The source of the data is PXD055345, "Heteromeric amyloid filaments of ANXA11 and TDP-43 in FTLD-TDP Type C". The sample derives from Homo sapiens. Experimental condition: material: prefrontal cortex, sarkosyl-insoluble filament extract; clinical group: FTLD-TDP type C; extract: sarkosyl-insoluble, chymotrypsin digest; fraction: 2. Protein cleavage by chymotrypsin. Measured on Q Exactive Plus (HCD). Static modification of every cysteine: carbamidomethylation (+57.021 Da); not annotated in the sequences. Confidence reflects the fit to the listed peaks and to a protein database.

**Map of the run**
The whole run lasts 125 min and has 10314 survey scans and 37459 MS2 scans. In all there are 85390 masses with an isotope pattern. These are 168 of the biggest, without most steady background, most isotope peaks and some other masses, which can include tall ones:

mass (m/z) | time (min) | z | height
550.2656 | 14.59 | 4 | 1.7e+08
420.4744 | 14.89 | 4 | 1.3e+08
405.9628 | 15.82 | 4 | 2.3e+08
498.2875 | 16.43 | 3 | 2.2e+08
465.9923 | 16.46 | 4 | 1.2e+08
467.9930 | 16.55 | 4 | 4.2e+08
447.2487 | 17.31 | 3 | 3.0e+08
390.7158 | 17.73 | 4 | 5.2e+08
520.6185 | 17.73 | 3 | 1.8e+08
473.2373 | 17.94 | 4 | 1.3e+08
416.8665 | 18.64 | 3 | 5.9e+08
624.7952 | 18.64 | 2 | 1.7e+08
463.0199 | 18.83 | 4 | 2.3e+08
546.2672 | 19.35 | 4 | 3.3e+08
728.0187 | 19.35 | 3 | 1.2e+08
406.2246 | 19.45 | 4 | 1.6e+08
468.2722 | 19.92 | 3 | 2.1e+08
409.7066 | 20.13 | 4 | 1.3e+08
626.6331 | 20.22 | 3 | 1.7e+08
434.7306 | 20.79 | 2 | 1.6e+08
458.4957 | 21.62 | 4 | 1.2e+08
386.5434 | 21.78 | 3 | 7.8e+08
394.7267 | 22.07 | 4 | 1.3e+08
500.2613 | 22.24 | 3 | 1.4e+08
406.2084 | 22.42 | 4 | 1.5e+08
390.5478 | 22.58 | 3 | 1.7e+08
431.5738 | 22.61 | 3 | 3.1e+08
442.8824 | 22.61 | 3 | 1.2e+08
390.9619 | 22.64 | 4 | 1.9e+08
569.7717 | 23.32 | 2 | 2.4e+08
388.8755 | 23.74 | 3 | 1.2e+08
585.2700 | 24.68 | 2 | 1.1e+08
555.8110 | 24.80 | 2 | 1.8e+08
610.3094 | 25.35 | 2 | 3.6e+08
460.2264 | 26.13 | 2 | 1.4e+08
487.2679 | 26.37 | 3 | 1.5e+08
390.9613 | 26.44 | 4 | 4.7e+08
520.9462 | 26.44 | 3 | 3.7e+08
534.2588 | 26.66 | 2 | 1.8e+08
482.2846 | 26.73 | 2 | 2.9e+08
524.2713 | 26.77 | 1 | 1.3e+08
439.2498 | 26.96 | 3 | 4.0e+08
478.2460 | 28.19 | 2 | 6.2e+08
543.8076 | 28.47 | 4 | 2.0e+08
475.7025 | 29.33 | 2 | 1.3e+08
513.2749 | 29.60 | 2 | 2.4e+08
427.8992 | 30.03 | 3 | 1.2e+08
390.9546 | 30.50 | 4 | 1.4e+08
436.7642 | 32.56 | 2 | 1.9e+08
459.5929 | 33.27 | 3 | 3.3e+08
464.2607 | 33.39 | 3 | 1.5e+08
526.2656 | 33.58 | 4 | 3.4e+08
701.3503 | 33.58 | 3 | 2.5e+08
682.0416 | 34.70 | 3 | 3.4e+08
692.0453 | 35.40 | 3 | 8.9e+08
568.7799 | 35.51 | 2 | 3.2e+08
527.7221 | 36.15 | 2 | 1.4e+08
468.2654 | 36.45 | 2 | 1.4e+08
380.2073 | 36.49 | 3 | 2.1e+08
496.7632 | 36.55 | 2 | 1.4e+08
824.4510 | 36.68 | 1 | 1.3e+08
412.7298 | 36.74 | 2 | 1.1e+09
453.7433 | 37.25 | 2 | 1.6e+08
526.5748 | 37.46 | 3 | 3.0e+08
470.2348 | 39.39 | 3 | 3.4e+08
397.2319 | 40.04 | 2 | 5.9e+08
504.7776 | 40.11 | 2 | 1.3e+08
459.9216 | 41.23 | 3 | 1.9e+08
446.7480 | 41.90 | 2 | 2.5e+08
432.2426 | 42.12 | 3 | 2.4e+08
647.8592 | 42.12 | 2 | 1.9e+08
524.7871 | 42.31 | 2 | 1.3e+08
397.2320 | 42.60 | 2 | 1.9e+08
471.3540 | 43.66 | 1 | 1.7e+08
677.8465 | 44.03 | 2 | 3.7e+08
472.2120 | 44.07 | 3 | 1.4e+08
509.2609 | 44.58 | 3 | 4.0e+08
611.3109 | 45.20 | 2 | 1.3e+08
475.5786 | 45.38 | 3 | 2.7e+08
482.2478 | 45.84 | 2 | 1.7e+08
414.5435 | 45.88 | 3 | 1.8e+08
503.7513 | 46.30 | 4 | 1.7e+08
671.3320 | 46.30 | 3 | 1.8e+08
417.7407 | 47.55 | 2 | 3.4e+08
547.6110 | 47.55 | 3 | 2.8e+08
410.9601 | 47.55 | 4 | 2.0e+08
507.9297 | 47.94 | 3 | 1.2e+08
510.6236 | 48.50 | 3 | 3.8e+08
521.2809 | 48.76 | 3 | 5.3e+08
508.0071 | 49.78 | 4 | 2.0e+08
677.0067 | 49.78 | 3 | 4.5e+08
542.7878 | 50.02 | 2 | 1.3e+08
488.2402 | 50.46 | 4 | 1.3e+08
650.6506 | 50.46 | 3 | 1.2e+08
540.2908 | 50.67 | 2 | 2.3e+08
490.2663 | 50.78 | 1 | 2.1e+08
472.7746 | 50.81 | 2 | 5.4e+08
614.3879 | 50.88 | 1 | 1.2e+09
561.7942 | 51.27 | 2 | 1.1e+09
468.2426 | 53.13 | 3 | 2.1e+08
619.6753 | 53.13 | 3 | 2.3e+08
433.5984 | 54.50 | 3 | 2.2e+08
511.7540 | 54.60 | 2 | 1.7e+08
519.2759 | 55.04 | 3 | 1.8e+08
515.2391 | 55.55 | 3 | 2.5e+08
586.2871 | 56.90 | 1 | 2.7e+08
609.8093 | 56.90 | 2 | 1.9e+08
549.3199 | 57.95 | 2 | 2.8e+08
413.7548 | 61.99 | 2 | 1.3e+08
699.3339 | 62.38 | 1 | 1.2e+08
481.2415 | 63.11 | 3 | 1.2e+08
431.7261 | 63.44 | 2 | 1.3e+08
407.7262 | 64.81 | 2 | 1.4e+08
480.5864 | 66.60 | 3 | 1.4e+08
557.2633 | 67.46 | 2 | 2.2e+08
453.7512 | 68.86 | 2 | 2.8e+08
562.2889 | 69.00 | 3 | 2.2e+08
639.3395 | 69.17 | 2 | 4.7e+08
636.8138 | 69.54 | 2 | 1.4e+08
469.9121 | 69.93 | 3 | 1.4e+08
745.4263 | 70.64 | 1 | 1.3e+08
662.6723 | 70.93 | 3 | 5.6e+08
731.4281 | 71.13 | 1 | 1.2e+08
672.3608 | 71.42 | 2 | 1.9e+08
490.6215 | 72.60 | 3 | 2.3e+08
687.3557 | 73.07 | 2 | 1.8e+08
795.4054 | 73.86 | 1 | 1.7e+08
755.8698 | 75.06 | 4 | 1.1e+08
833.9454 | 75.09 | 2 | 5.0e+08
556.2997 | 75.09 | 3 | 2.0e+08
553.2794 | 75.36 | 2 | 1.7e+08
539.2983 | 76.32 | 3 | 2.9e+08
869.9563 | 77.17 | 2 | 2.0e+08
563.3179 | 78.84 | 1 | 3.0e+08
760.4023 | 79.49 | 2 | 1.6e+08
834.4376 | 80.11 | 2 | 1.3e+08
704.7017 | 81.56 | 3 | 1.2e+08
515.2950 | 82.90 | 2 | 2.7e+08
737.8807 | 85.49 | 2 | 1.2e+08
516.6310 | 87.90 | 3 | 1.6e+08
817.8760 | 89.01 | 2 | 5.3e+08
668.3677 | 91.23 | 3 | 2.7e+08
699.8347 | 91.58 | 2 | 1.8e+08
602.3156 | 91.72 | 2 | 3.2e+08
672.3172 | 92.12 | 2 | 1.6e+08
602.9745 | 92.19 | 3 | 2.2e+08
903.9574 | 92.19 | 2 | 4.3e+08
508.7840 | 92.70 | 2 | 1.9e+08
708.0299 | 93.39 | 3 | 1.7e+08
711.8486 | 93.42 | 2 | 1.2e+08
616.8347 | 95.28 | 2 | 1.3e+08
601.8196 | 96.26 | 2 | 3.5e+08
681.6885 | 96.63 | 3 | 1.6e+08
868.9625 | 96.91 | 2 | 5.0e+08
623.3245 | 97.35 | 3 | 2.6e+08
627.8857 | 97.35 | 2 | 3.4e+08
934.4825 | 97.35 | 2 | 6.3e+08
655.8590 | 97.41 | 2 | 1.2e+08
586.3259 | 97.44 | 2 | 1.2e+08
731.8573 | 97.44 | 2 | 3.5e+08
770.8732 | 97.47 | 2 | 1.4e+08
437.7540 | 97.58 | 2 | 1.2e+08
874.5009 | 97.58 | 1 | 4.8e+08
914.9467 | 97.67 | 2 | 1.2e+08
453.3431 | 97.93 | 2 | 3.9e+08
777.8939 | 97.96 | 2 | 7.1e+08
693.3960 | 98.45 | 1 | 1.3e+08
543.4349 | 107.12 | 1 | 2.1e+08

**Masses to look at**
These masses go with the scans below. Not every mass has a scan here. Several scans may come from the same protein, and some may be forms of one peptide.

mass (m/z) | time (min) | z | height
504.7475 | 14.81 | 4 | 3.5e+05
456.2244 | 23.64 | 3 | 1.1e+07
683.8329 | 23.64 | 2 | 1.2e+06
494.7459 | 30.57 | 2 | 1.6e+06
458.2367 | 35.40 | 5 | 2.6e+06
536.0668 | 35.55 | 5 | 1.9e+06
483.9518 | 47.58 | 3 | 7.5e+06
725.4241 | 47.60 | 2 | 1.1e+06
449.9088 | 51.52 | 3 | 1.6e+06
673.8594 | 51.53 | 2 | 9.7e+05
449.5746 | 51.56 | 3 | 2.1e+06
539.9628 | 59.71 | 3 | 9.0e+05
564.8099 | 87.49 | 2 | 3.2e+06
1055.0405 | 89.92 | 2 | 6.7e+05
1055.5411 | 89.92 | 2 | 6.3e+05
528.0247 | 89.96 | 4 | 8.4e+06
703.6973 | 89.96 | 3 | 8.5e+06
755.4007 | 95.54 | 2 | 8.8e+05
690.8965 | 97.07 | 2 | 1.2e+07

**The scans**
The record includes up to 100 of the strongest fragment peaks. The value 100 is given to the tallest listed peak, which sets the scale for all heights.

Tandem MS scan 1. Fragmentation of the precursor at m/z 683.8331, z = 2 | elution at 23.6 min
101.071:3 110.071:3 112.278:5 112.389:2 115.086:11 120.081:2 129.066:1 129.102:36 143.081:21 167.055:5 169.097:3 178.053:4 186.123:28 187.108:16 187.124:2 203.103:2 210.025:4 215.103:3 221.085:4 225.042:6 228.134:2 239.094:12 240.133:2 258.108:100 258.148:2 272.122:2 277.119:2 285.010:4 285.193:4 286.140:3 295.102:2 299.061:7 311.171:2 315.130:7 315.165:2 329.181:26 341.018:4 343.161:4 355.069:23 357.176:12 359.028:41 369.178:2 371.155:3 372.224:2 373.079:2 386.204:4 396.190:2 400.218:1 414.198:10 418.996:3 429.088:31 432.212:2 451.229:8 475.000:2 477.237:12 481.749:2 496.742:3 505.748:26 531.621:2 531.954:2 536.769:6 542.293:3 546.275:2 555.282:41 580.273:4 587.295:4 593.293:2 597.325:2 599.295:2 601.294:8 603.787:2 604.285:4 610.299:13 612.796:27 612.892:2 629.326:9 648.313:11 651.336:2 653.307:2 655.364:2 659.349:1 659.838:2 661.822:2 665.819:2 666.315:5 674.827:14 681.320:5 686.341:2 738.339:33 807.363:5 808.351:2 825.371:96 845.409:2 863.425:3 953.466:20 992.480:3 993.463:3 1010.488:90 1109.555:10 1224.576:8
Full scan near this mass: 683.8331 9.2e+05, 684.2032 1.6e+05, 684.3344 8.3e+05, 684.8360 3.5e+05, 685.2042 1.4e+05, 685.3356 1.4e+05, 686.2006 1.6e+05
Peak labels:
115.09	a2
120.08	Imm-F
143.08	b2
186.12	internal-GK
187.11	internal-DV-CO
215.10	internal-DV
258.11	b3
272.12	internal-DVG
277.12	y2-H2O
285.19	internal-VGK
286.14	internal-ADV
315.17	b7^2
329.18	a4
343.16	internal-ADVG
357.18	b4
372.22	internal-VGKS
386.20	a5
396.19	b5-H2O
400.22	internal-DVGK
414.20	b5
451.23	y3
477.24	y8^2
496.74	y9-H2O^2
505.75	y9^2
536.77	b11^2
542.29	b6
546.28	y10-H2O^2
555.28	y10^2
580.27	y4
601.29	b12^2
603.79	y11-H2O^2
604.29	y11-NH3^2
612.80	y11^2
629.33	b7
648.31	y12^2
674.83	precursor-H2O^2
681.32	y5
686.34	b8
738.34	y6
807.36	y7-H2O
808.35	y7-NH3
825.37	y7
953.47	y8
992.48	y9-H2O
993.46	y9-NH3
1010.49	y9
1109.56	y10
1224.58	y11
Candidate: AADVGKSGTEREF (secure, 99%)
Source protein: ADP/ATP translocase 3 (SLC25A6, P12236)

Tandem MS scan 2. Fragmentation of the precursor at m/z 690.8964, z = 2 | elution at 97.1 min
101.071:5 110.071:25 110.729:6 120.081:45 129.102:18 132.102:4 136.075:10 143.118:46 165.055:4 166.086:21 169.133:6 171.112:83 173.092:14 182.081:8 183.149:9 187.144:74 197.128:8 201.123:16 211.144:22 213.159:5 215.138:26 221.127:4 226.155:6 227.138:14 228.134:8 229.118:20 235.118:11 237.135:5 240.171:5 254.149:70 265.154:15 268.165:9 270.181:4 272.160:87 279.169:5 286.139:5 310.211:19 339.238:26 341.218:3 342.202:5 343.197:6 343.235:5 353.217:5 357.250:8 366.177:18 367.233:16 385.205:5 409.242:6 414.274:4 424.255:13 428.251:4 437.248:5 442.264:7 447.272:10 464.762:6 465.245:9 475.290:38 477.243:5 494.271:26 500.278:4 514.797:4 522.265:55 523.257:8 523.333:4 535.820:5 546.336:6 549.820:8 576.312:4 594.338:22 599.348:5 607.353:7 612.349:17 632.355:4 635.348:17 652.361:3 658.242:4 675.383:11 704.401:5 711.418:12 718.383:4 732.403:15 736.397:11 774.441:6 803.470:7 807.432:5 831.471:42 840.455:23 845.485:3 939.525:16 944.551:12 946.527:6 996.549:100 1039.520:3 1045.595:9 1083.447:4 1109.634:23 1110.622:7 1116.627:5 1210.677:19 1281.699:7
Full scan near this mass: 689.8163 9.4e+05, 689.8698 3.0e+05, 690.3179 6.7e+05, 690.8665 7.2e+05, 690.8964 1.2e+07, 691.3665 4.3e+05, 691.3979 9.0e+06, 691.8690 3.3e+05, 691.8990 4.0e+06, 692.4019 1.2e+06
Peak labels:
110.07	Imm-H
120.08	Imm-F
143.12	a2
166.09	y1
171.11	b2
173.09	internal-AT
183.15	internal-PL-CO
187.14	internal-TL-CO
197.13	internal-TL-H2O
201.12	internal-VE-CO
211.14	internal-PL
213.16	internal-LV
215.14	internal-TL
229.12	internal-VE
235.12	internal-HP
237.14	internal-VH
254.15	b3-H2O
265.15	y2
270.18	internal-LGV
272.16	b3
286.14	internal-GVE
310.21	internal-PLV
343.20	internal-ATLG
366.18	internal-EVH
367.23	b4-H2O
385.21	internal-GVEV
424.26	b5-H2O
442.26	b5
447.27	internal-VHPL
465.25	internal-VEVH
475.29	y4
549.82	b11-H2O^2
599.35	b12-H2O^2
612.35	y5
632.36	y12-H2O^2
652.36	b7-H2O
711.42	y6
840.46	y7
939.53	y8
996.55	y9
1109.63	y10
1116.63	b11
1210.68	y11
Candidate: VATLGVEVHPLVF (secure, 99%)
Source protein: GTP-binding nuclear protein Ran (RAN, P62826)

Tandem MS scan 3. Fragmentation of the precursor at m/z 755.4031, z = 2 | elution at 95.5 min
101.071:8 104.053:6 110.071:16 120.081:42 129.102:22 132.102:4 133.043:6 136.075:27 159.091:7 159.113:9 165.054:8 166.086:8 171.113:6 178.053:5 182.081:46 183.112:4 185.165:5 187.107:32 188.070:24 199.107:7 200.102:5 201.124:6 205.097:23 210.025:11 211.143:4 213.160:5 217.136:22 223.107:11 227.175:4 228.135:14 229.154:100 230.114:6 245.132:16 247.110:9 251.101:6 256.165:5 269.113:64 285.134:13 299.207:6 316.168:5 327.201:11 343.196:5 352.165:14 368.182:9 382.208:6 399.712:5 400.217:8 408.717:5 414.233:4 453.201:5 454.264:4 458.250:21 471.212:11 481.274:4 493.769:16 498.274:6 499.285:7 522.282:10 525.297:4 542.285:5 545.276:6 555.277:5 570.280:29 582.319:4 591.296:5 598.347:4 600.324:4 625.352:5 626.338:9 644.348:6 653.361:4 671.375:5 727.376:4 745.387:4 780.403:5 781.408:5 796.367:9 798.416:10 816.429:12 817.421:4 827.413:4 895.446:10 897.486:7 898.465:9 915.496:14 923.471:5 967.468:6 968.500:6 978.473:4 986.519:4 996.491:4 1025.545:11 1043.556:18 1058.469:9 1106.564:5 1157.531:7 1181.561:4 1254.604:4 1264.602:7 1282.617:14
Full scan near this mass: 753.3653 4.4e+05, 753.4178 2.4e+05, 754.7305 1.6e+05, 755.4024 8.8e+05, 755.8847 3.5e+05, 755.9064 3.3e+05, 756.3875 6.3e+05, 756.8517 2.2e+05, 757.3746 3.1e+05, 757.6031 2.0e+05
Peak labels:
101.07	Imm-Q
104.05	Imm-M
136.08	Imm-Y
182.08	y1
217.14	a2
228.14	internal-VAG
245.13	b2
251.10	y2-H2O
256.17	internal-GVV
269.11	y2
316.17	b3
327.20	internal-VAGV
343.20	internal-TAVA
368.18	y3
400.22	internal-AQTV
414.23	internal-IAQT
545.28	b5
626.34	b6-H2O
644.35	b6
727.38	b7-H2O
745.39	b7
798.42	b8-H2O
816.43	b8
897.49	b9-H2O
898.47	b9-NH3
915.50	b9
1025.55	b11-H2O
1043.56	b11
Candidate: MIAQTVTAVAGVVSY (secure, 99%)
Source protein: ADP/ATP translocase 3 (SLC25A6, P12236)

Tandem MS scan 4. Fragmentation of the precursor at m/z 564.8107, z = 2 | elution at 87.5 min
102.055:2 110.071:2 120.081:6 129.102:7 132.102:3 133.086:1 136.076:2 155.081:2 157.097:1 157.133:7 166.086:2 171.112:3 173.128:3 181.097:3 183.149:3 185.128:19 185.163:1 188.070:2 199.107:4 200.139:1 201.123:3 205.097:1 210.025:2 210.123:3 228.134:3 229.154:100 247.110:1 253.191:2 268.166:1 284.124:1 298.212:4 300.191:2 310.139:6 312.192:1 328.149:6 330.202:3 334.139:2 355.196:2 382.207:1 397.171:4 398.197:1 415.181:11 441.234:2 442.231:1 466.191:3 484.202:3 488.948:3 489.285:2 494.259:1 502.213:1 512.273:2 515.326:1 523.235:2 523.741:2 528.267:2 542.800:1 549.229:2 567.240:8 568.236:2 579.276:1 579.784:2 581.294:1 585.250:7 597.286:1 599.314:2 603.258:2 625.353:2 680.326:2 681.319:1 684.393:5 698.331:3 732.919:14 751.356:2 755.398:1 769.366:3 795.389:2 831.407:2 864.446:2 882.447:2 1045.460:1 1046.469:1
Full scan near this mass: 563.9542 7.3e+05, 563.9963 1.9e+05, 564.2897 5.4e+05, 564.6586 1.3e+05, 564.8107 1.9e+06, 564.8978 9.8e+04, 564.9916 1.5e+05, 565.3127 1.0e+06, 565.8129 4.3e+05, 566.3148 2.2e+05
Peak labels:
102.06	Imm-E
132.10	y1
157.13	a2
171.11	internal-PT-CO
181.10	internal-PT-H2O
185.13	b2
199.11	internal-PT
229.15	y2
298.21	b3
310.14	internal-PTE-H2O
312.19	y3-H2O
328.15	internal-PTE
330.20	y3
415.18	internal-PTES
441.23	internal-LPTE
502.21	internal-PTESS
603.26	internal-PTESST
625.35	b6
831.41	y8
882.45	b9-H2O
Candidate: IALPTESSTPL (secure, 99%)
Source protein: Glia-derived nexin (SERPINE2, P07093)

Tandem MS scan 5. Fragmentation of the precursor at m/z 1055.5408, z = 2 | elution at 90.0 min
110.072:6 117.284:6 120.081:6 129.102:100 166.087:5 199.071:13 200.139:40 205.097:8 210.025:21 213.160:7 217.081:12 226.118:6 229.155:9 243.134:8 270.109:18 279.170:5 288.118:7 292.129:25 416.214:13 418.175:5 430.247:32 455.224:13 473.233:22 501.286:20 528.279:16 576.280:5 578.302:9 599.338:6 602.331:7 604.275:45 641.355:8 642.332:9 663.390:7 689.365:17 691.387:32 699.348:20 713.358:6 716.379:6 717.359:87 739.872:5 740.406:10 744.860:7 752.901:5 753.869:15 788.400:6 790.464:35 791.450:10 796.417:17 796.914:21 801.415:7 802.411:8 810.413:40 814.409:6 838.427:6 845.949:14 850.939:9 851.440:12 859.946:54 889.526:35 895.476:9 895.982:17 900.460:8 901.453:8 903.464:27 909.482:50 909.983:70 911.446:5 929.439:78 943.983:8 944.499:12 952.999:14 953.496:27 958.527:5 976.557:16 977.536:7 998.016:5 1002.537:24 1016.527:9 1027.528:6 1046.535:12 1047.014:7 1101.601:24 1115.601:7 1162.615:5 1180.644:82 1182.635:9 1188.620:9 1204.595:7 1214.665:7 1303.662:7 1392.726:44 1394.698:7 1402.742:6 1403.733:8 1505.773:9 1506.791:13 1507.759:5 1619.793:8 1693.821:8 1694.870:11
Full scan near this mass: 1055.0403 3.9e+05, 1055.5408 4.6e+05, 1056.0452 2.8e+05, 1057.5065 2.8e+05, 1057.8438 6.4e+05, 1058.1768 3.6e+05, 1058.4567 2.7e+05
Peak labels:
110.07	Imm-H
199.07	b2-H2O
200.14	internal-AK
205.10	y1
213.16	internal-IV
217.08	b2
270.11	b3-H2O
288.12	b3
292.13	y2
416.21	b4
430.25	internal-KGML
455.22	b5-H2O
473.23	b5
576.28	a6
578.30	internal-PKNTH
604.28	b6
689.37	a7
691.39	internal-PKNTHI
699.35	b7-H2O
717.36	b7
740.41	y6
744.86	b14-H2O^2
753.87	b14^2
801.42	b15-H2O^2
810.41	b15^2
814.41	b8
838.43	y15-H2O^2
850.94	b16-H2O^2
851.44	b16-NH3^2
859.95	b16^2
909.48	b17^2
909.98	b17^2 13C
929.44	b9
943.98	b18-H2O^2
953.00	b18^2
953.50	b18^2 13C
1046.54	precursor-NH3^2
1180.64	y10
1392.73	y12
Candidate: DTAKGMLPDPKNTHIVVSW selected as M+1 (secure, 99%)
Source protein: ADP/ATP translocase 3 (SLC25A6, P12236)

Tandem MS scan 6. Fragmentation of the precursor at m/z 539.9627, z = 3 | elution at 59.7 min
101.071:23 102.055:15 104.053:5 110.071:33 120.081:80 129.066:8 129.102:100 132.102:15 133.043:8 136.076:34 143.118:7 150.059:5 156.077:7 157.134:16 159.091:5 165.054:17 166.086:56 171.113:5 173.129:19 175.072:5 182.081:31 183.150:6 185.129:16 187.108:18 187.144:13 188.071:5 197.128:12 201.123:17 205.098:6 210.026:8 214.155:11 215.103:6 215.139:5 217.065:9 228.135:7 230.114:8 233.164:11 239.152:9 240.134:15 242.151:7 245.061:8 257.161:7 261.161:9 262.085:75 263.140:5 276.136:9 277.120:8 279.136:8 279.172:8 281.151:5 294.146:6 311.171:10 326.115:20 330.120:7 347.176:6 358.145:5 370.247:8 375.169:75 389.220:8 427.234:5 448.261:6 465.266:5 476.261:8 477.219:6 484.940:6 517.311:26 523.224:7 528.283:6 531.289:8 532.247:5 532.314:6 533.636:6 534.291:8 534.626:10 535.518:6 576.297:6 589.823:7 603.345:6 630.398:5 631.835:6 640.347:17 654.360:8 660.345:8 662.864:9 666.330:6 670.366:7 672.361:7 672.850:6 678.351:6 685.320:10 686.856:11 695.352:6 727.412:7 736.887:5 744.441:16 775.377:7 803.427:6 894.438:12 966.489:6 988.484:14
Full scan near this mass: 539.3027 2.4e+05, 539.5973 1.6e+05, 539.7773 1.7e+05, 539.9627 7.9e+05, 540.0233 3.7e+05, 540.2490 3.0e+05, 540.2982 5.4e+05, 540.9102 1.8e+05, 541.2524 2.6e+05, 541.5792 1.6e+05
Peak labels:
101.07	Imm-Q
110.07	Imm-H
120.08	b2-H2O^2
166.09	y1
228.14	internal-LGG
239.15	b2-H2O
240.13	b2-NH3
257.16	b2
276.14	y2-H2O
277.12	y2-NH3
294.15	y2
370.25	b3
389.22	internal-QIF
517.31	b4
532.25	y4
534.29	precursor-NH3^3
534.63	precursor-NH3^3 13C
603.35	b11-H2O^2
630.40	b5
654.36	b12-NH3^2
660.35	y5
662.86	b12^2
672.36	y12-H2O^2
672.85	y12-NH3^2
727.41	b7-NH3
736.89	y13-NH3^2
744.44	b7
775.38	y6
988.48	y9
Candidate: KQIFLGGVDKHTQF (secure, 99%)
Source protein: ADP/ATP translocase 3 (SLC25A6, P12236)

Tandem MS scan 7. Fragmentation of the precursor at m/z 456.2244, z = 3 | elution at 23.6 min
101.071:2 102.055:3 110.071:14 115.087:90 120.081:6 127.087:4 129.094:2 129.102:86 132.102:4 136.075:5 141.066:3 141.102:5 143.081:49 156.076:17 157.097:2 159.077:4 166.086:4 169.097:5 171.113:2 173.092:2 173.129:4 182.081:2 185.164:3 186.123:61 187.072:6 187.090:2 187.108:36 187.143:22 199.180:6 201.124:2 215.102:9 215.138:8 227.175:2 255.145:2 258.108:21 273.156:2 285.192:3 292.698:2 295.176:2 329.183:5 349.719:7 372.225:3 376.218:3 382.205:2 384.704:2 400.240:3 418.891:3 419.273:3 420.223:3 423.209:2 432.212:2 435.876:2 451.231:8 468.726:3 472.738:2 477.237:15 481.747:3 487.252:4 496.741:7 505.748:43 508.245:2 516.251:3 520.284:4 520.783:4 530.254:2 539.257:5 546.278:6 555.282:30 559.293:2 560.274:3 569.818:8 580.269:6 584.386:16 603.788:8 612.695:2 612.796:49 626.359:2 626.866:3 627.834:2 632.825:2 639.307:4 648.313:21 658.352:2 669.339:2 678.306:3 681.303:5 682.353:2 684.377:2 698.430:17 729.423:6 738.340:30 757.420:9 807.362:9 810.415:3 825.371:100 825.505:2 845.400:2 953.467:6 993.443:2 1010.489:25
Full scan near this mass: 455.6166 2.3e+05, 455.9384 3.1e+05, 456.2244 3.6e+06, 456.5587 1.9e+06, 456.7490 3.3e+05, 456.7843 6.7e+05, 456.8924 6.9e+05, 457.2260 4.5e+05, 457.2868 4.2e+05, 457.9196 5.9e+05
Same neutral mass as scan 1, in a different charge state and at about the same time. The peaks in common include scan 1's y7, y8, y8^2, y9, y9^2, y10^2, y11^2 and y12^2.
Peak labels:
102.06	Imm-E
115.09	a2
120.08	Imm-F
129.10	internal-VG-CO
141.07	internal-GT-H2O
143.08	b2
157.10	internal-VG
159.08	internal-GT
166.09	y1
186.12	internal-GK
187.07	internal-AD
187.11	internal-DV-CO
215.10	internal-DV
255.15	internal-GKS-H2O
258.11	b3
273.16	internal-GKS
285.19	internal-VGK
372.23	internal-VGKS
451.23	y3
468.73	y8-NH3^2
477.24	y8^2
496.74	y9-H2O^2
505.75	y9^2
546.28	y10-H2O^2
555.28	y10^2
580.27	y4
603.79	y11-H2O^2
612.80	y11^2
639.31	y12-H2O^2
648.31	y12^2
738.34	y6
807.36	y7-H2O
825.37	y7
953.47	y8
1010.49	y9
Candidate: AADVGKSGTEREF (secure, 99%)
Source protein: ADP/ATP translocase 3 (SLC25A6, P12236)

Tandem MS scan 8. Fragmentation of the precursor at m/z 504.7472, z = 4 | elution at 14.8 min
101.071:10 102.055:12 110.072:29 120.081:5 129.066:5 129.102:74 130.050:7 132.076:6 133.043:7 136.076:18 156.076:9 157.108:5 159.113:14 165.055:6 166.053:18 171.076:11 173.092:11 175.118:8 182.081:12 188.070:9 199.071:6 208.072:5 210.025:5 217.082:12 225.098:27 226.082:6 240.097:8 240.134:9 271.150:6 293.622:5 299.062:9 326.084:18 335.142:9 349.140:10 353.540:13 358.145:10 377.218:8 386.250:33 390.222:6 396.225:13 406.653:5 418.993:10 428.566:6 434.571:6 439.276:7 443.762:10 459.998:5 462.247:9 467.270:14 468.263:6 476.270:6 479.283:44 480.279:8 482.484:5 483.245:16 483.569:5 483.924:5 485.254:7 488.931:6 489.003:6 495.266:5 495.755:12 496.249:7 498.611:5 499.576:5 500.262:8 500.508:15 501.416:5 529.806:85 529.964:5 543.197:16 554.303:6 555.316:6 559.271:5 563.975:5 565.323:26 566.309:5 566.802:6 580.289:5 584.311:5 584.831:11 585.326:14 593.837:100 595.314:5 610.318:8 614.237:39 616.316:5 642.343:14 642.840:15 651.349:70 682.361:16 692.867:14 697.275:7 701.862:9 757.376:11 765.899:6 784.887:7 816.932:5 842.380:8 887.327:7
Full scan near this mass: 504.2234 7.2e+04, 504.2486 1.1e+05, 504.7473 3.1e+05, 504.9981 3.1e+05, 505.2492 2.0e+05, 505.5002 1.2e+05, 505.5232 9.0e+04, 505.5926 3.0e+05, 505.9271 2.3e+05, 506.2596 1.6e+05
Peak labels:
101.07	Imm-Q
110.07	Imm-H
129.07	internal-GA
133.04	Imm-C(cam)
157.11	y1-H2O
173.09	internal-AT
175.12	y1
199.07	internal-TD-H2O
217.08	internal-TD
225.10	b2
349.14	b7-H2O^2
353.54	y9^3
358.15	b7^2
377.22	y10^3
386.25	y6^2
396.23	y11^3
406.65	b8-H2O^2
434.57	y12^3
443.76	y7^2
479.28	y8^2
529.81	y9^2
543.20	b5
565.32	y10^2
584.83	y11-H2O^2
585.33	y11-NH3^2
593.84	y11^2
614.24	b6
642.34	y12-H2O^2
642.84	y12-NH3^2
651.35	y12^2
692.87	y13-H2O^2
697.28	b7-H2O
701.86	y13^2
757.38	y15-NH3^2
765.90	y15^2
887.33	b9
Candidate: SHCTGATDGATADKIQRAR (secure, 99%)
Source protein: Vacuolar protein sorting-associated protein 16 homolog (VPS16, Q9H269)

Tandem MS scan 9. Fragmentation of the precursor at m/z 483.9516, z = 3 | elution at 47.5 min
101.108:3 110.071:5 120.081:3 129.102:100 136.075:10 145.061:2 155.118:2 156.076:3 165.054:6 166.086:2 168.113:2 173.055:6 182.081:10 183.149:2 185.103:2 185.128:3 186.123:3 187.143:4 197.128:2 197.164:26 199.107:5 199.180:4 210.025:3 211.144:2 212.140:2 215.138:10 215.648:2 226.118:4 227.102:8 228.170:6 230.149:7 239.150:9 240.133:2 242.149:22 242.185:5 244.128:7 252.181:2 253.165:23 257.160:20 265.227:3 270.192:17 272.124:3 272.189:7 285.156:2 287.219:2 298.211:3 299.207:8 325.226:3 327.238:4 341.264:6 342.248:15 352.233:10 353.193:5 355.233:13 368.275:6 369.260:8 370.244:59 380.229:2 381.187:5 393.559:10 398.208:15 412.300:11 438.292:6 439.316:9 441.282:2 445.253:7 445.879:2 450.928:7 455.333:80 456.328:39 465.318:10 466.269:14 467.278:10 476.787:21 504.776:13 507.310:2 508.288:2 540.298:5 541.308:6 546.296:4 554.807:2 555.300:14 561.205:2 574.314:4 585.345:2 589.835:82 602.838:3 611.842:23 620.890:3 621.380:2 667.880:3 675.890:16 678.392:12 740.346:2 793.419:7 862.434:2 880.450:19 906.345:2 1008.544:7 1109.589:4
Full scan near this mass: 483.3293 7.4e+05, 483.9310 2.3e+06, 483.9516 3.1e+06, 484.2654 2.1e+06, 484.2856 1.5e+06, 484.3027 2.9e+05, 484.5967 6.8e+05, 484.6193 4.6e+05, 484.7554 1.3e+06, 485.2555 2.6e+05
Peak labels:
101.11	Imm-K
136.08	Imm-Y
182.08	y1
211.14	b2-NH3
228.17	b2
450.93	y12^3
504.78	y9^2
508.29	y4
546.30	y10-H2O^2
555.30	y10^2
602.84	y11-H2O^2
611.84	y11^2
675.89	y12^2
678.39	y6
793.42	y7
862.43	y8-H2O
880.45	y8
1008.54	y9
1109.59	y10
Candidate: VKITKSDGIRGLY (secure, 99%)
Source protein: ADP/ATP translocase 3 (SLC25A6, P12236)

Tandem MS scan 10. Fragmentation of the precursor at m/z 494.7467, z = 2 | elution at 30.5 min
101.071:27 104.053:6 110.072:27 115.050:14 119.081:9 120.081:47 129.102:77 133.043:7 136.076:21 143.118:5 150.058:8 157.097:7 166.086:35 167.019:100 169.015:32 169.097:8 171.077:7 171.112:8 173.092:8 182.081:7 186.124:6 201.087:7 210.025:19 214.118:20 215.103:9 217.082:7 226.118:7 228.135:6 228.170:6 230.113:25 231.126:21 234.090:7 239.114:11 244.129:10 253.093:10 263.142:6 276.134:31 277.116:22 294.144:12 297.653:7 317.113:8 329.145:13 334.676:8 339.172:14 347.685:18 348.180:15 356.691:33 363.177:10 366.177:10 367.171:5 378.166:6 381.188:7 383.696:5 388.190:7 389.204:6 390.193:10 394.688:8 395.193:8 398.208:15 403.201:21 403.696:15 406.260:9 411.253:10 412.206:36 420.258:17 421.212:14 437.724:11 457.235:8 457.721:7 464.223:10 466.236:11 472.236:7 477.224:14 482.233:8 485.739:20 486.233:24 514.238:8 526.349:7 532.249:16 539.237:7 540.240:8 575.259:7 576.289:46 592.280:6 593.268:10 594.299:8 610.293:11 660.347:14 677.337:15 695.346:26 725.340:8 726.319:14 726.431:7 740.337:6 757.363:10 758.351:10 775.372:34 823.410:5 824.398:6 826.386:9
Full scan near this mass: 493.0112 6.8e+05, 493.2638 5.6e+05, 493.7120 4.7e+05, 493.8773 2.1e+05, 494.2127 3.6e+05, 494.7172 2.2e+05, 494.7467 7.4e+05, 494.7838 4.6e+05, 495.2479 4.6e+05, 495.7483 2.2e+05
Compared with scan 6, the neutral mass is about 629.39 Da lighter. The peaks in common include scan 6's y1, y2, y4, y5 and y6. Shifted by that mass, divided by the ion's charge: scan 6's b7 to 115.05 (b2 here), b12^2 to 348.18 (b7^2 here).
Peak labels:
101.07	Imm-Q
110.07	Imm-H
115.05	b2
120.08	Imm-F
129.10	internal-GV-CO
157.10	internal-GV
166.09	y1
186.12	a3
214.12	b3
215.10	internal-VD
230.11	internal-TQ
239.11	internal-HT
244.13	internal-DK
276.13	y2-H2O
277.12	y2-NH3
294.14	y2
297.65	b6^2
329.15	b4
339.17	b7-H2O^2
348.18	b7^2
367.17	internal-HTQ
378.17	y3-NH3
381.19	internal-DKH
388.19	y6^2
395.19	y3
403.20	b8-H2O^2
403.70	b8-NH3^2
412.21	b8^2
437.72	y7^2
457.24	b5
457.72	y8-NH3^2
466.24	y8^2
482.23	internal-DKHT
485.74	precursor-H2O^2
486.23	precursor-NH3^2
514.24	y4-H2O
532.25	y4
576.29	b6-H2O
594.30	b6
660.35	y5
677.34	b7-H2O
695.35	b7
757.36	y6-H2O
758.35	y6-NH3
775.37	y6
823.41	b8
Candidate: GGVDKHTQF (secure, 99%)
Source protein: ADP/ATP translocase 3 (SLC25A6, P12236)

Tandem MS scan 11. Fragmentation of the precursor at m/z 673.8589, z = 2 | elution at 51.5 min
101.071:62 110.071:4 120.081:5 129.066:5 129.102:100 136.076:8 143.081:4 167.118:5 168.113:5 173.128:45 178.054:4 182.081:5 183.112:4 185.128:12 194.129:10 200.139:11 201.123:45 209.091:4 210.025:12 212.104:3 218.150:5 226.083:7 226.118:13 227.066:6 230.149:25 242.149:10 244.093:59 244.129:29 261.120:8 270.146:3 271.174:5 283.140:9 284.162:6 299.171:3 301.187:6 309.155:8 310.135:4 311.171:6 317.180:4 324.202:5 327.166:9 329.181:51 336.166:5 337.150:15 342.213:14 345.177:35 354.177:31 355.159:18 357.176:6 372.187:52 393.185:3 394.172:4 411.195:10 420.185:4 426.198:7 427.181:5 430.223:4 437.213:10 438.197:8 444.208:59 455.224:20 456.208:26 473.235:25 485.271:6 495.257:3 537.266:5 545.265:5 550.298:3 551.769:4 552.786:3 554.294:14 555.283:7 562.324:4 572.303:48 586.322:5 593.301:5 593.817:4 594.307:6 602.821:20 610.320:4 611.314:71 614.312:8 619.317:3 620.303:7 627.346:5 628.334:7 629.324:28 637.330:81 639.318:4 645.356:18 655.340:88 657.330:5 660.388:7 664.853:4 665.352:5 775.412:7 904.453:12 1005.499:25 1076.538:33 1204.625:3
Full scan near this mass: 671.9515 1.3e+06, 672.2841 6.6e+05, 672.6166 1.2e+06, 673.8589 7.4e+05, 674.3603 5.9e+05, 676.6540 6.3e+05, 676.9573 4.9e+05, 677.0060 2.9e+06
Peak labels:
101.07	Imm-Q
143.08	b2
271.17	b3
324.20	b4-H2O
342.21	b4
551.77	b10^2
554.29	b6-H2O
572.30	b6
593.82	y10-H2O^2
594.31	y10-NH3^2
602.82	y10^2
660.39	y5
664.85	precursor-H2O^2
665.35	precursor-H2O^2 13C
775.41	y6
904.45	y7
1005.50	y8
1076.54	y9
1204.63	y10
Candidate: AAKATEDQMRLL (secure, 99%)
Source protein: Vacuolar protein sorting-associated protein 16 homolog (VPS16, Q9H269)

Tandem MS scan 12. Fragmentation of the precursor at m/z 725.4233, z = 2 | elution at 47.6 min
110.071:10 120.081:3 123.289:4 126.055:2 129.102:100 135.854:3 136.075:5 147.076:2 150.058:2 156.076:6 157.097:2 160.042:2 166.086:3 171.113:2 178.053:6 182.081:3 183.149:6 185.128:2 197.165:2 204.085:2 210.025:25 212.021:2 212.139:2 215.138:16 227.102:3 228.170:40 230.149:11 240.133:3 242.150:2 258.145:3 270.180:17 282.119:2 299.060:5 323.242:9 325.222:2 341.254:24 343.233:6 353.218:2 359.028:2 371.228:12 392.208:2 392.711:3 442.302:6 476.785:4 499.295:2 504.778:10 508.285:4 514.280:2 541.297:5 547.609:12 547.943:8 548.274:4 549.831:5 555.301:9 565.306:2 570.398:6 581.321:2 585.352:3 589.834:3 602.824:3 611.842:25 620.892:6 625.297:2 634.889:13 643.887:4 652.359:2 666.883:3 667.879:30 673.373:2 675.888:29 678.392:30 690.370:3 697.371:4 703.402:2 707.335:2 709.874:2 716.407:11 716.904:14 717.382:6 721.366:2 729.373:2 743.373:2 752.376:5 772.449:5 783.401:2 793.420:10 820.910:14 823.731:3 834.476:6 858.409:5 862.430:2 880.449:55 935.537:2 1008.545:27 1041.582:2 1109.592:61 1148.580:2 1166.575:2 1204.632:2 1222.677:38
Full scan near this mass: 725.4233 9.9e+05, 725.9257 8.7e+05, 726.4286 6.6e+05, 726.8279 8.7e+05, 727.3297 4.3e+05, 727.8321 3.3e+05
The same neutral mass as scan 9, in a different charge state and at about the same time. The peaks in common include scan 9's y7, y8, y9, y9^2, y10, y10^2, y11^2 and y12^2.
Peak labels:
136.08	Imm-Y
171.11	internal-GI
182.08	y1
212.14	internal-TK-H2O
215.14	internal-IT
228.17	b2
230.15	internal-TK
323.24	b3-H2O
325.22	internal-KIT-H2O
341.25	b3
343.23	internal-KIT
442.30	b4
504.78	y9^2
508.29	y4
549.83	b10^2
555.30	y10^2
570.40	b5
611.84	y11^2
634.89	b12^2
666.88	y12-H2O^2
675.89	y12^2
678.39	y6
716.90	precursor-NH3^2
772.45	b7
793.42	y7
862.43	y8-H2O
880.45	y8
1008.55	y9
1109.59	y10
1222.68	y11
Candidate: VKITKSDGIRGLY (secure, 99%)
Source protein: ADP/ATP translocase 3 (SLC25A6, P12236)

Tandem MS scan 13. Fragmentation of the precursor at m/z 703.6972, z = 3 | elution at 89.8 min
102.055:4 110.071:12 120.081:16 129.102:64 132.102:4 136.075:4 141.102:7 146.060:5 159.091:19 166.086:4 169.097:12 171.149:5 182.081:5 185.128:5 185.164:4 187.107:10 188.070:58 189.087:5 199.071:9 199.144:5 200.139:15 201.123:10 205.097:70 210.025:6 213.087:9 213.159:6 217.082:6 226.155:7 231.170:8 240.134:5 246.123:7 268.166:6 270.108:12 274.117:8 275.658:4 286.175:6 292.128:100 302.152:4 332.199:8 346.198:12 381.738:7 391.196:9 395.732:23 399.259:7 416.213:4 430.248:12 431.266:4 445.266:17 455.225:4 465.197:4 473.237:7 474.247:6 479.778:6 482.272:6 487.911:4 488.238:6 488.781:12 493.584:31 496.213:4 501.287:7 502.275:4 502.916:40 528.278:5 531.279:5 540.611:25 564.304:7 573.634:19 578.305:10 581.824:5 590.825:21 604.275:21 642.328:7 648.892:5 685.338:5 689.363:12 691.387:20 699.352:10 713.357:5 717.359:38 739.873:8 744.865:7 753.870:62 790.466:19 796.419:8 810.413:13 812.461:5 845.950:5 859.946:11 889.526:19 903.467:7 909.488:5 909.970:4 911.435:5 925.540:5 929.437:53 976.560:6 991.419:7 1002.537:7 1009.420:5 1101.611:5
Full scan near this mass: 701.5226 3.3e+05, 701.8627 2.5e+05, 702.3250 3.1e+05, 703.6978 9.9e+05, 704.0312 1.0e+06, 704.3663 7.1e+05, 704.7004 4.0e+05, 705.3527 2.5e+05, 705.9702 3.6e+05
Peak labels:
110.07	Imm-H
159.09	Imm-W
169.10	internal-VS-H2O
171.15	internal-VV-CO
185.16	internal-IV-CO
187.11	internal-VS
189.09	a2
199.07	b2-H2O
199.14	internal-VV
200.14	internal-AK
205.10	y1
213.09	internal-PD
213.16	internal-IV
217.08	b2
226.16	internal-PK
268.17	internal-VVS-H2O
270.11	b3-H2O
274.12	y2-H2O
286.18	internal-VVS
292.13	y2
302.15	internal-GML
391.20	y3
399.26	internal-IVVS
416.21	b4
430.25	internal-KGML
455.23	b5-H2O
473.24	b5
578.31	internal-PKNTH
581.82	y10-H2O^2
590.83	y10^2
604.28	b6
685.34	b13^2
689.36	a7
691.39	internal-PKNTHI
699.35	b7-H2O
717.36	b7
744.87	b14-H2O^2
753.87	b14^2
810.41	b15^2
859.95	b16^2
909.49	b17^2
911.44	b9-H2O
929.44	b9
Candidate: DTAKGMLPDPKNTHIVVSW (secure, 99%)
Source protein: ADP/ATP translocase 3 (SLC25A6, P12236)

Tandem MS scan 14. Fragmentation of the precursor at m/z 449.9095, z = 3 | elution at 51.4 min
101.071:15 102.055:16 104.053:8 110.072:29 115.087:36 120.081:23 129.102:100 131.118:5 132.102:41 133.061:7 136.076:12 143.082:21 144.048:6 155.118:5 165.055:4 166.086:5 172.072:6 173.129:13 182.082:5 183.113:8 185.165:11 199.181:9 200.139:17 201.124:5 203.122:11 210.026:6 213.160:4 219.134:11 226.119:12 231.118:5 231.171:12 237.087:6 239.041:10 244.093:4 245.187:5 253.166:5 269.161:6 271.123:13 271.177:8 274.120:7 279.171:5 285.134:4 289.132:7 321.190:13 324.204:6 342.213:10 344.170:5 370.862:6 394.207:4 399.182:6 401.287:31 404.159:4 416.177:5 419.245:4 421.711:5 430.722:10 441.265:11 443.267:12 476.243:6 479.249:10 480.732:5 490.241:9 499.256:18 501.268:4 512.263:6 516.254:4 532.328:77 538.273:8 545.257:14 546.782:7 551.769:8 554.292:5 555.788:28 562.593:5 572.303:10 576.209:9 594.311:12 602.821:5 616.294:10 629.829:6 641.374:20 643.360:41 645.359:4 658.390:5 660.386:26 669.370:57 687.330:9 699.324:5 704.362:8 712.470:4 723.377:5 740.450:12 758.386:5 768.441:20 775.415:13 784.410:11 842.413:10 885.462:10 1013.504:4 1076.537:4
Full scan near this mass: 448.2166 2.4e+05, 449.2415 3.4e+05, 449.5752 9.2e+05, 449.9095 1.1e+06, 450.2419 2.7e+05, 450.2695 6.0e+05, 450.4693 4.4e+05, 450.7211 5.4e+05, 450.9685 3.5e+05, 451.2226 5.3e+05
Peak labels:
101.07	Imm-Q
102.06	Imm-E
104.05	Imm-M
115.09	a2
132.10	y1
143.08	b2
245.19	y2
253.17	b3-H2O
271.18	b3
324.20	b4-H2O
342.21	b4
344.17	b7^2
401.29	y3
443.27	b5
532.33	y4
551.77	b10^2
554.29	b6-H2O
572.30	b6
594.31	y10-NH3^2
602.82	y10^2
629.83	y11-NH3^2
643.36	y5-NH3
660.39	y5
687.33	b7
758.39	y6-NH3
775.42	y6
1076.54	y9
Candidate: AAKATEDQMRLL selected as M+1 (secure, 99%)
Source protein: Vacuolar protein sorting-associated protein 16 homolog (VPS16, Q9H269)

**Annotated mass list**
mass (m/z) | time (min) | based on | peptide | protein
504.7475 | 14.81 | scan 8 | SHCTGATDGATADKIQRAR | VPS16
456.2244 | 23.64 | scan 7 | AADVGKSGTEREF | SLC25A6
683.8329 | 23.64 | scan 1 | AADVGKSGTEREF | SLC25A6
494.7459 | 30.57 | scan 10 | GGVDKHTQF | SLC25A6
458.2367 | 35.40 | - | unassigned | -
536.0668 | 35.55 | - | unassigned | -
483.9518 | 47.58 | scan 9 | VKITKSDGIRGLY | SLC25A6
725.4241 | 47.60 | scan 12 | VKITKSDGIRGLY | SLC25A6
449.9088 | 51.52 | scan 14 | AAKATEDQMRLL selected as M+1 | VPS16
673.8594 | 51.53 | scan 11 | AAKATEDQMRLL | VPS16
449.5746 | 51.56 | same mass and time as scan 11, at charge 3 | AAKATEDQMRLL | VPS16
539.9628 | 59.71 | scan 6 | KQIFLGGVDKHTQF | SLC25A6
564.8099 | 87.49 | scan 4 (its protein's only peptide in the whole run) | IALPTESSTPL | SERPINE2 (rests on one peptide)
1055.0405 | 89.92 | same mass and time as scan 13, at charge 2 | DTAKGMLPDPKNTHIVVSW | SLC25A6
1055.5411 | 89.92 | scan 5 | DTAKGMLPDPKNTHIVVSW selected as M+1 | SLC25A6
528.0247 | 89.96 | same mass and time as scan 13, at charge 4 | DTAKGMLPDPKNTHIVVSW | SLC25A6
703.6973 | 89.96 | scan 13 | DTAKGMLPDPKNTHIVVSW | SLC25A6
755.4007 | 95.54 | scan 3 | MIAQTVTAVAGVVSY | SLC25A6
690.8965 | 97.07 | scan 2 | VATLGVEVHPLVF | RAN

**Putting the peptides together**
- Scans 1, 3, 5, 6, 7, 9, 10, 12 and 13: 6 peptides of ADP/ATP translocase 3 (SLC25A6, P12236). These scans cover residues 96-109, 142-154, 162-174 and 196-229 of its 298 residues.
- Scans 8, 11 and 14: 2 peptides of Vacuolar protein sorting-associated protein 16 homolog (VPS16, Q9H269). These scans cover residues 666-677 and 815-833 of its 839 residues.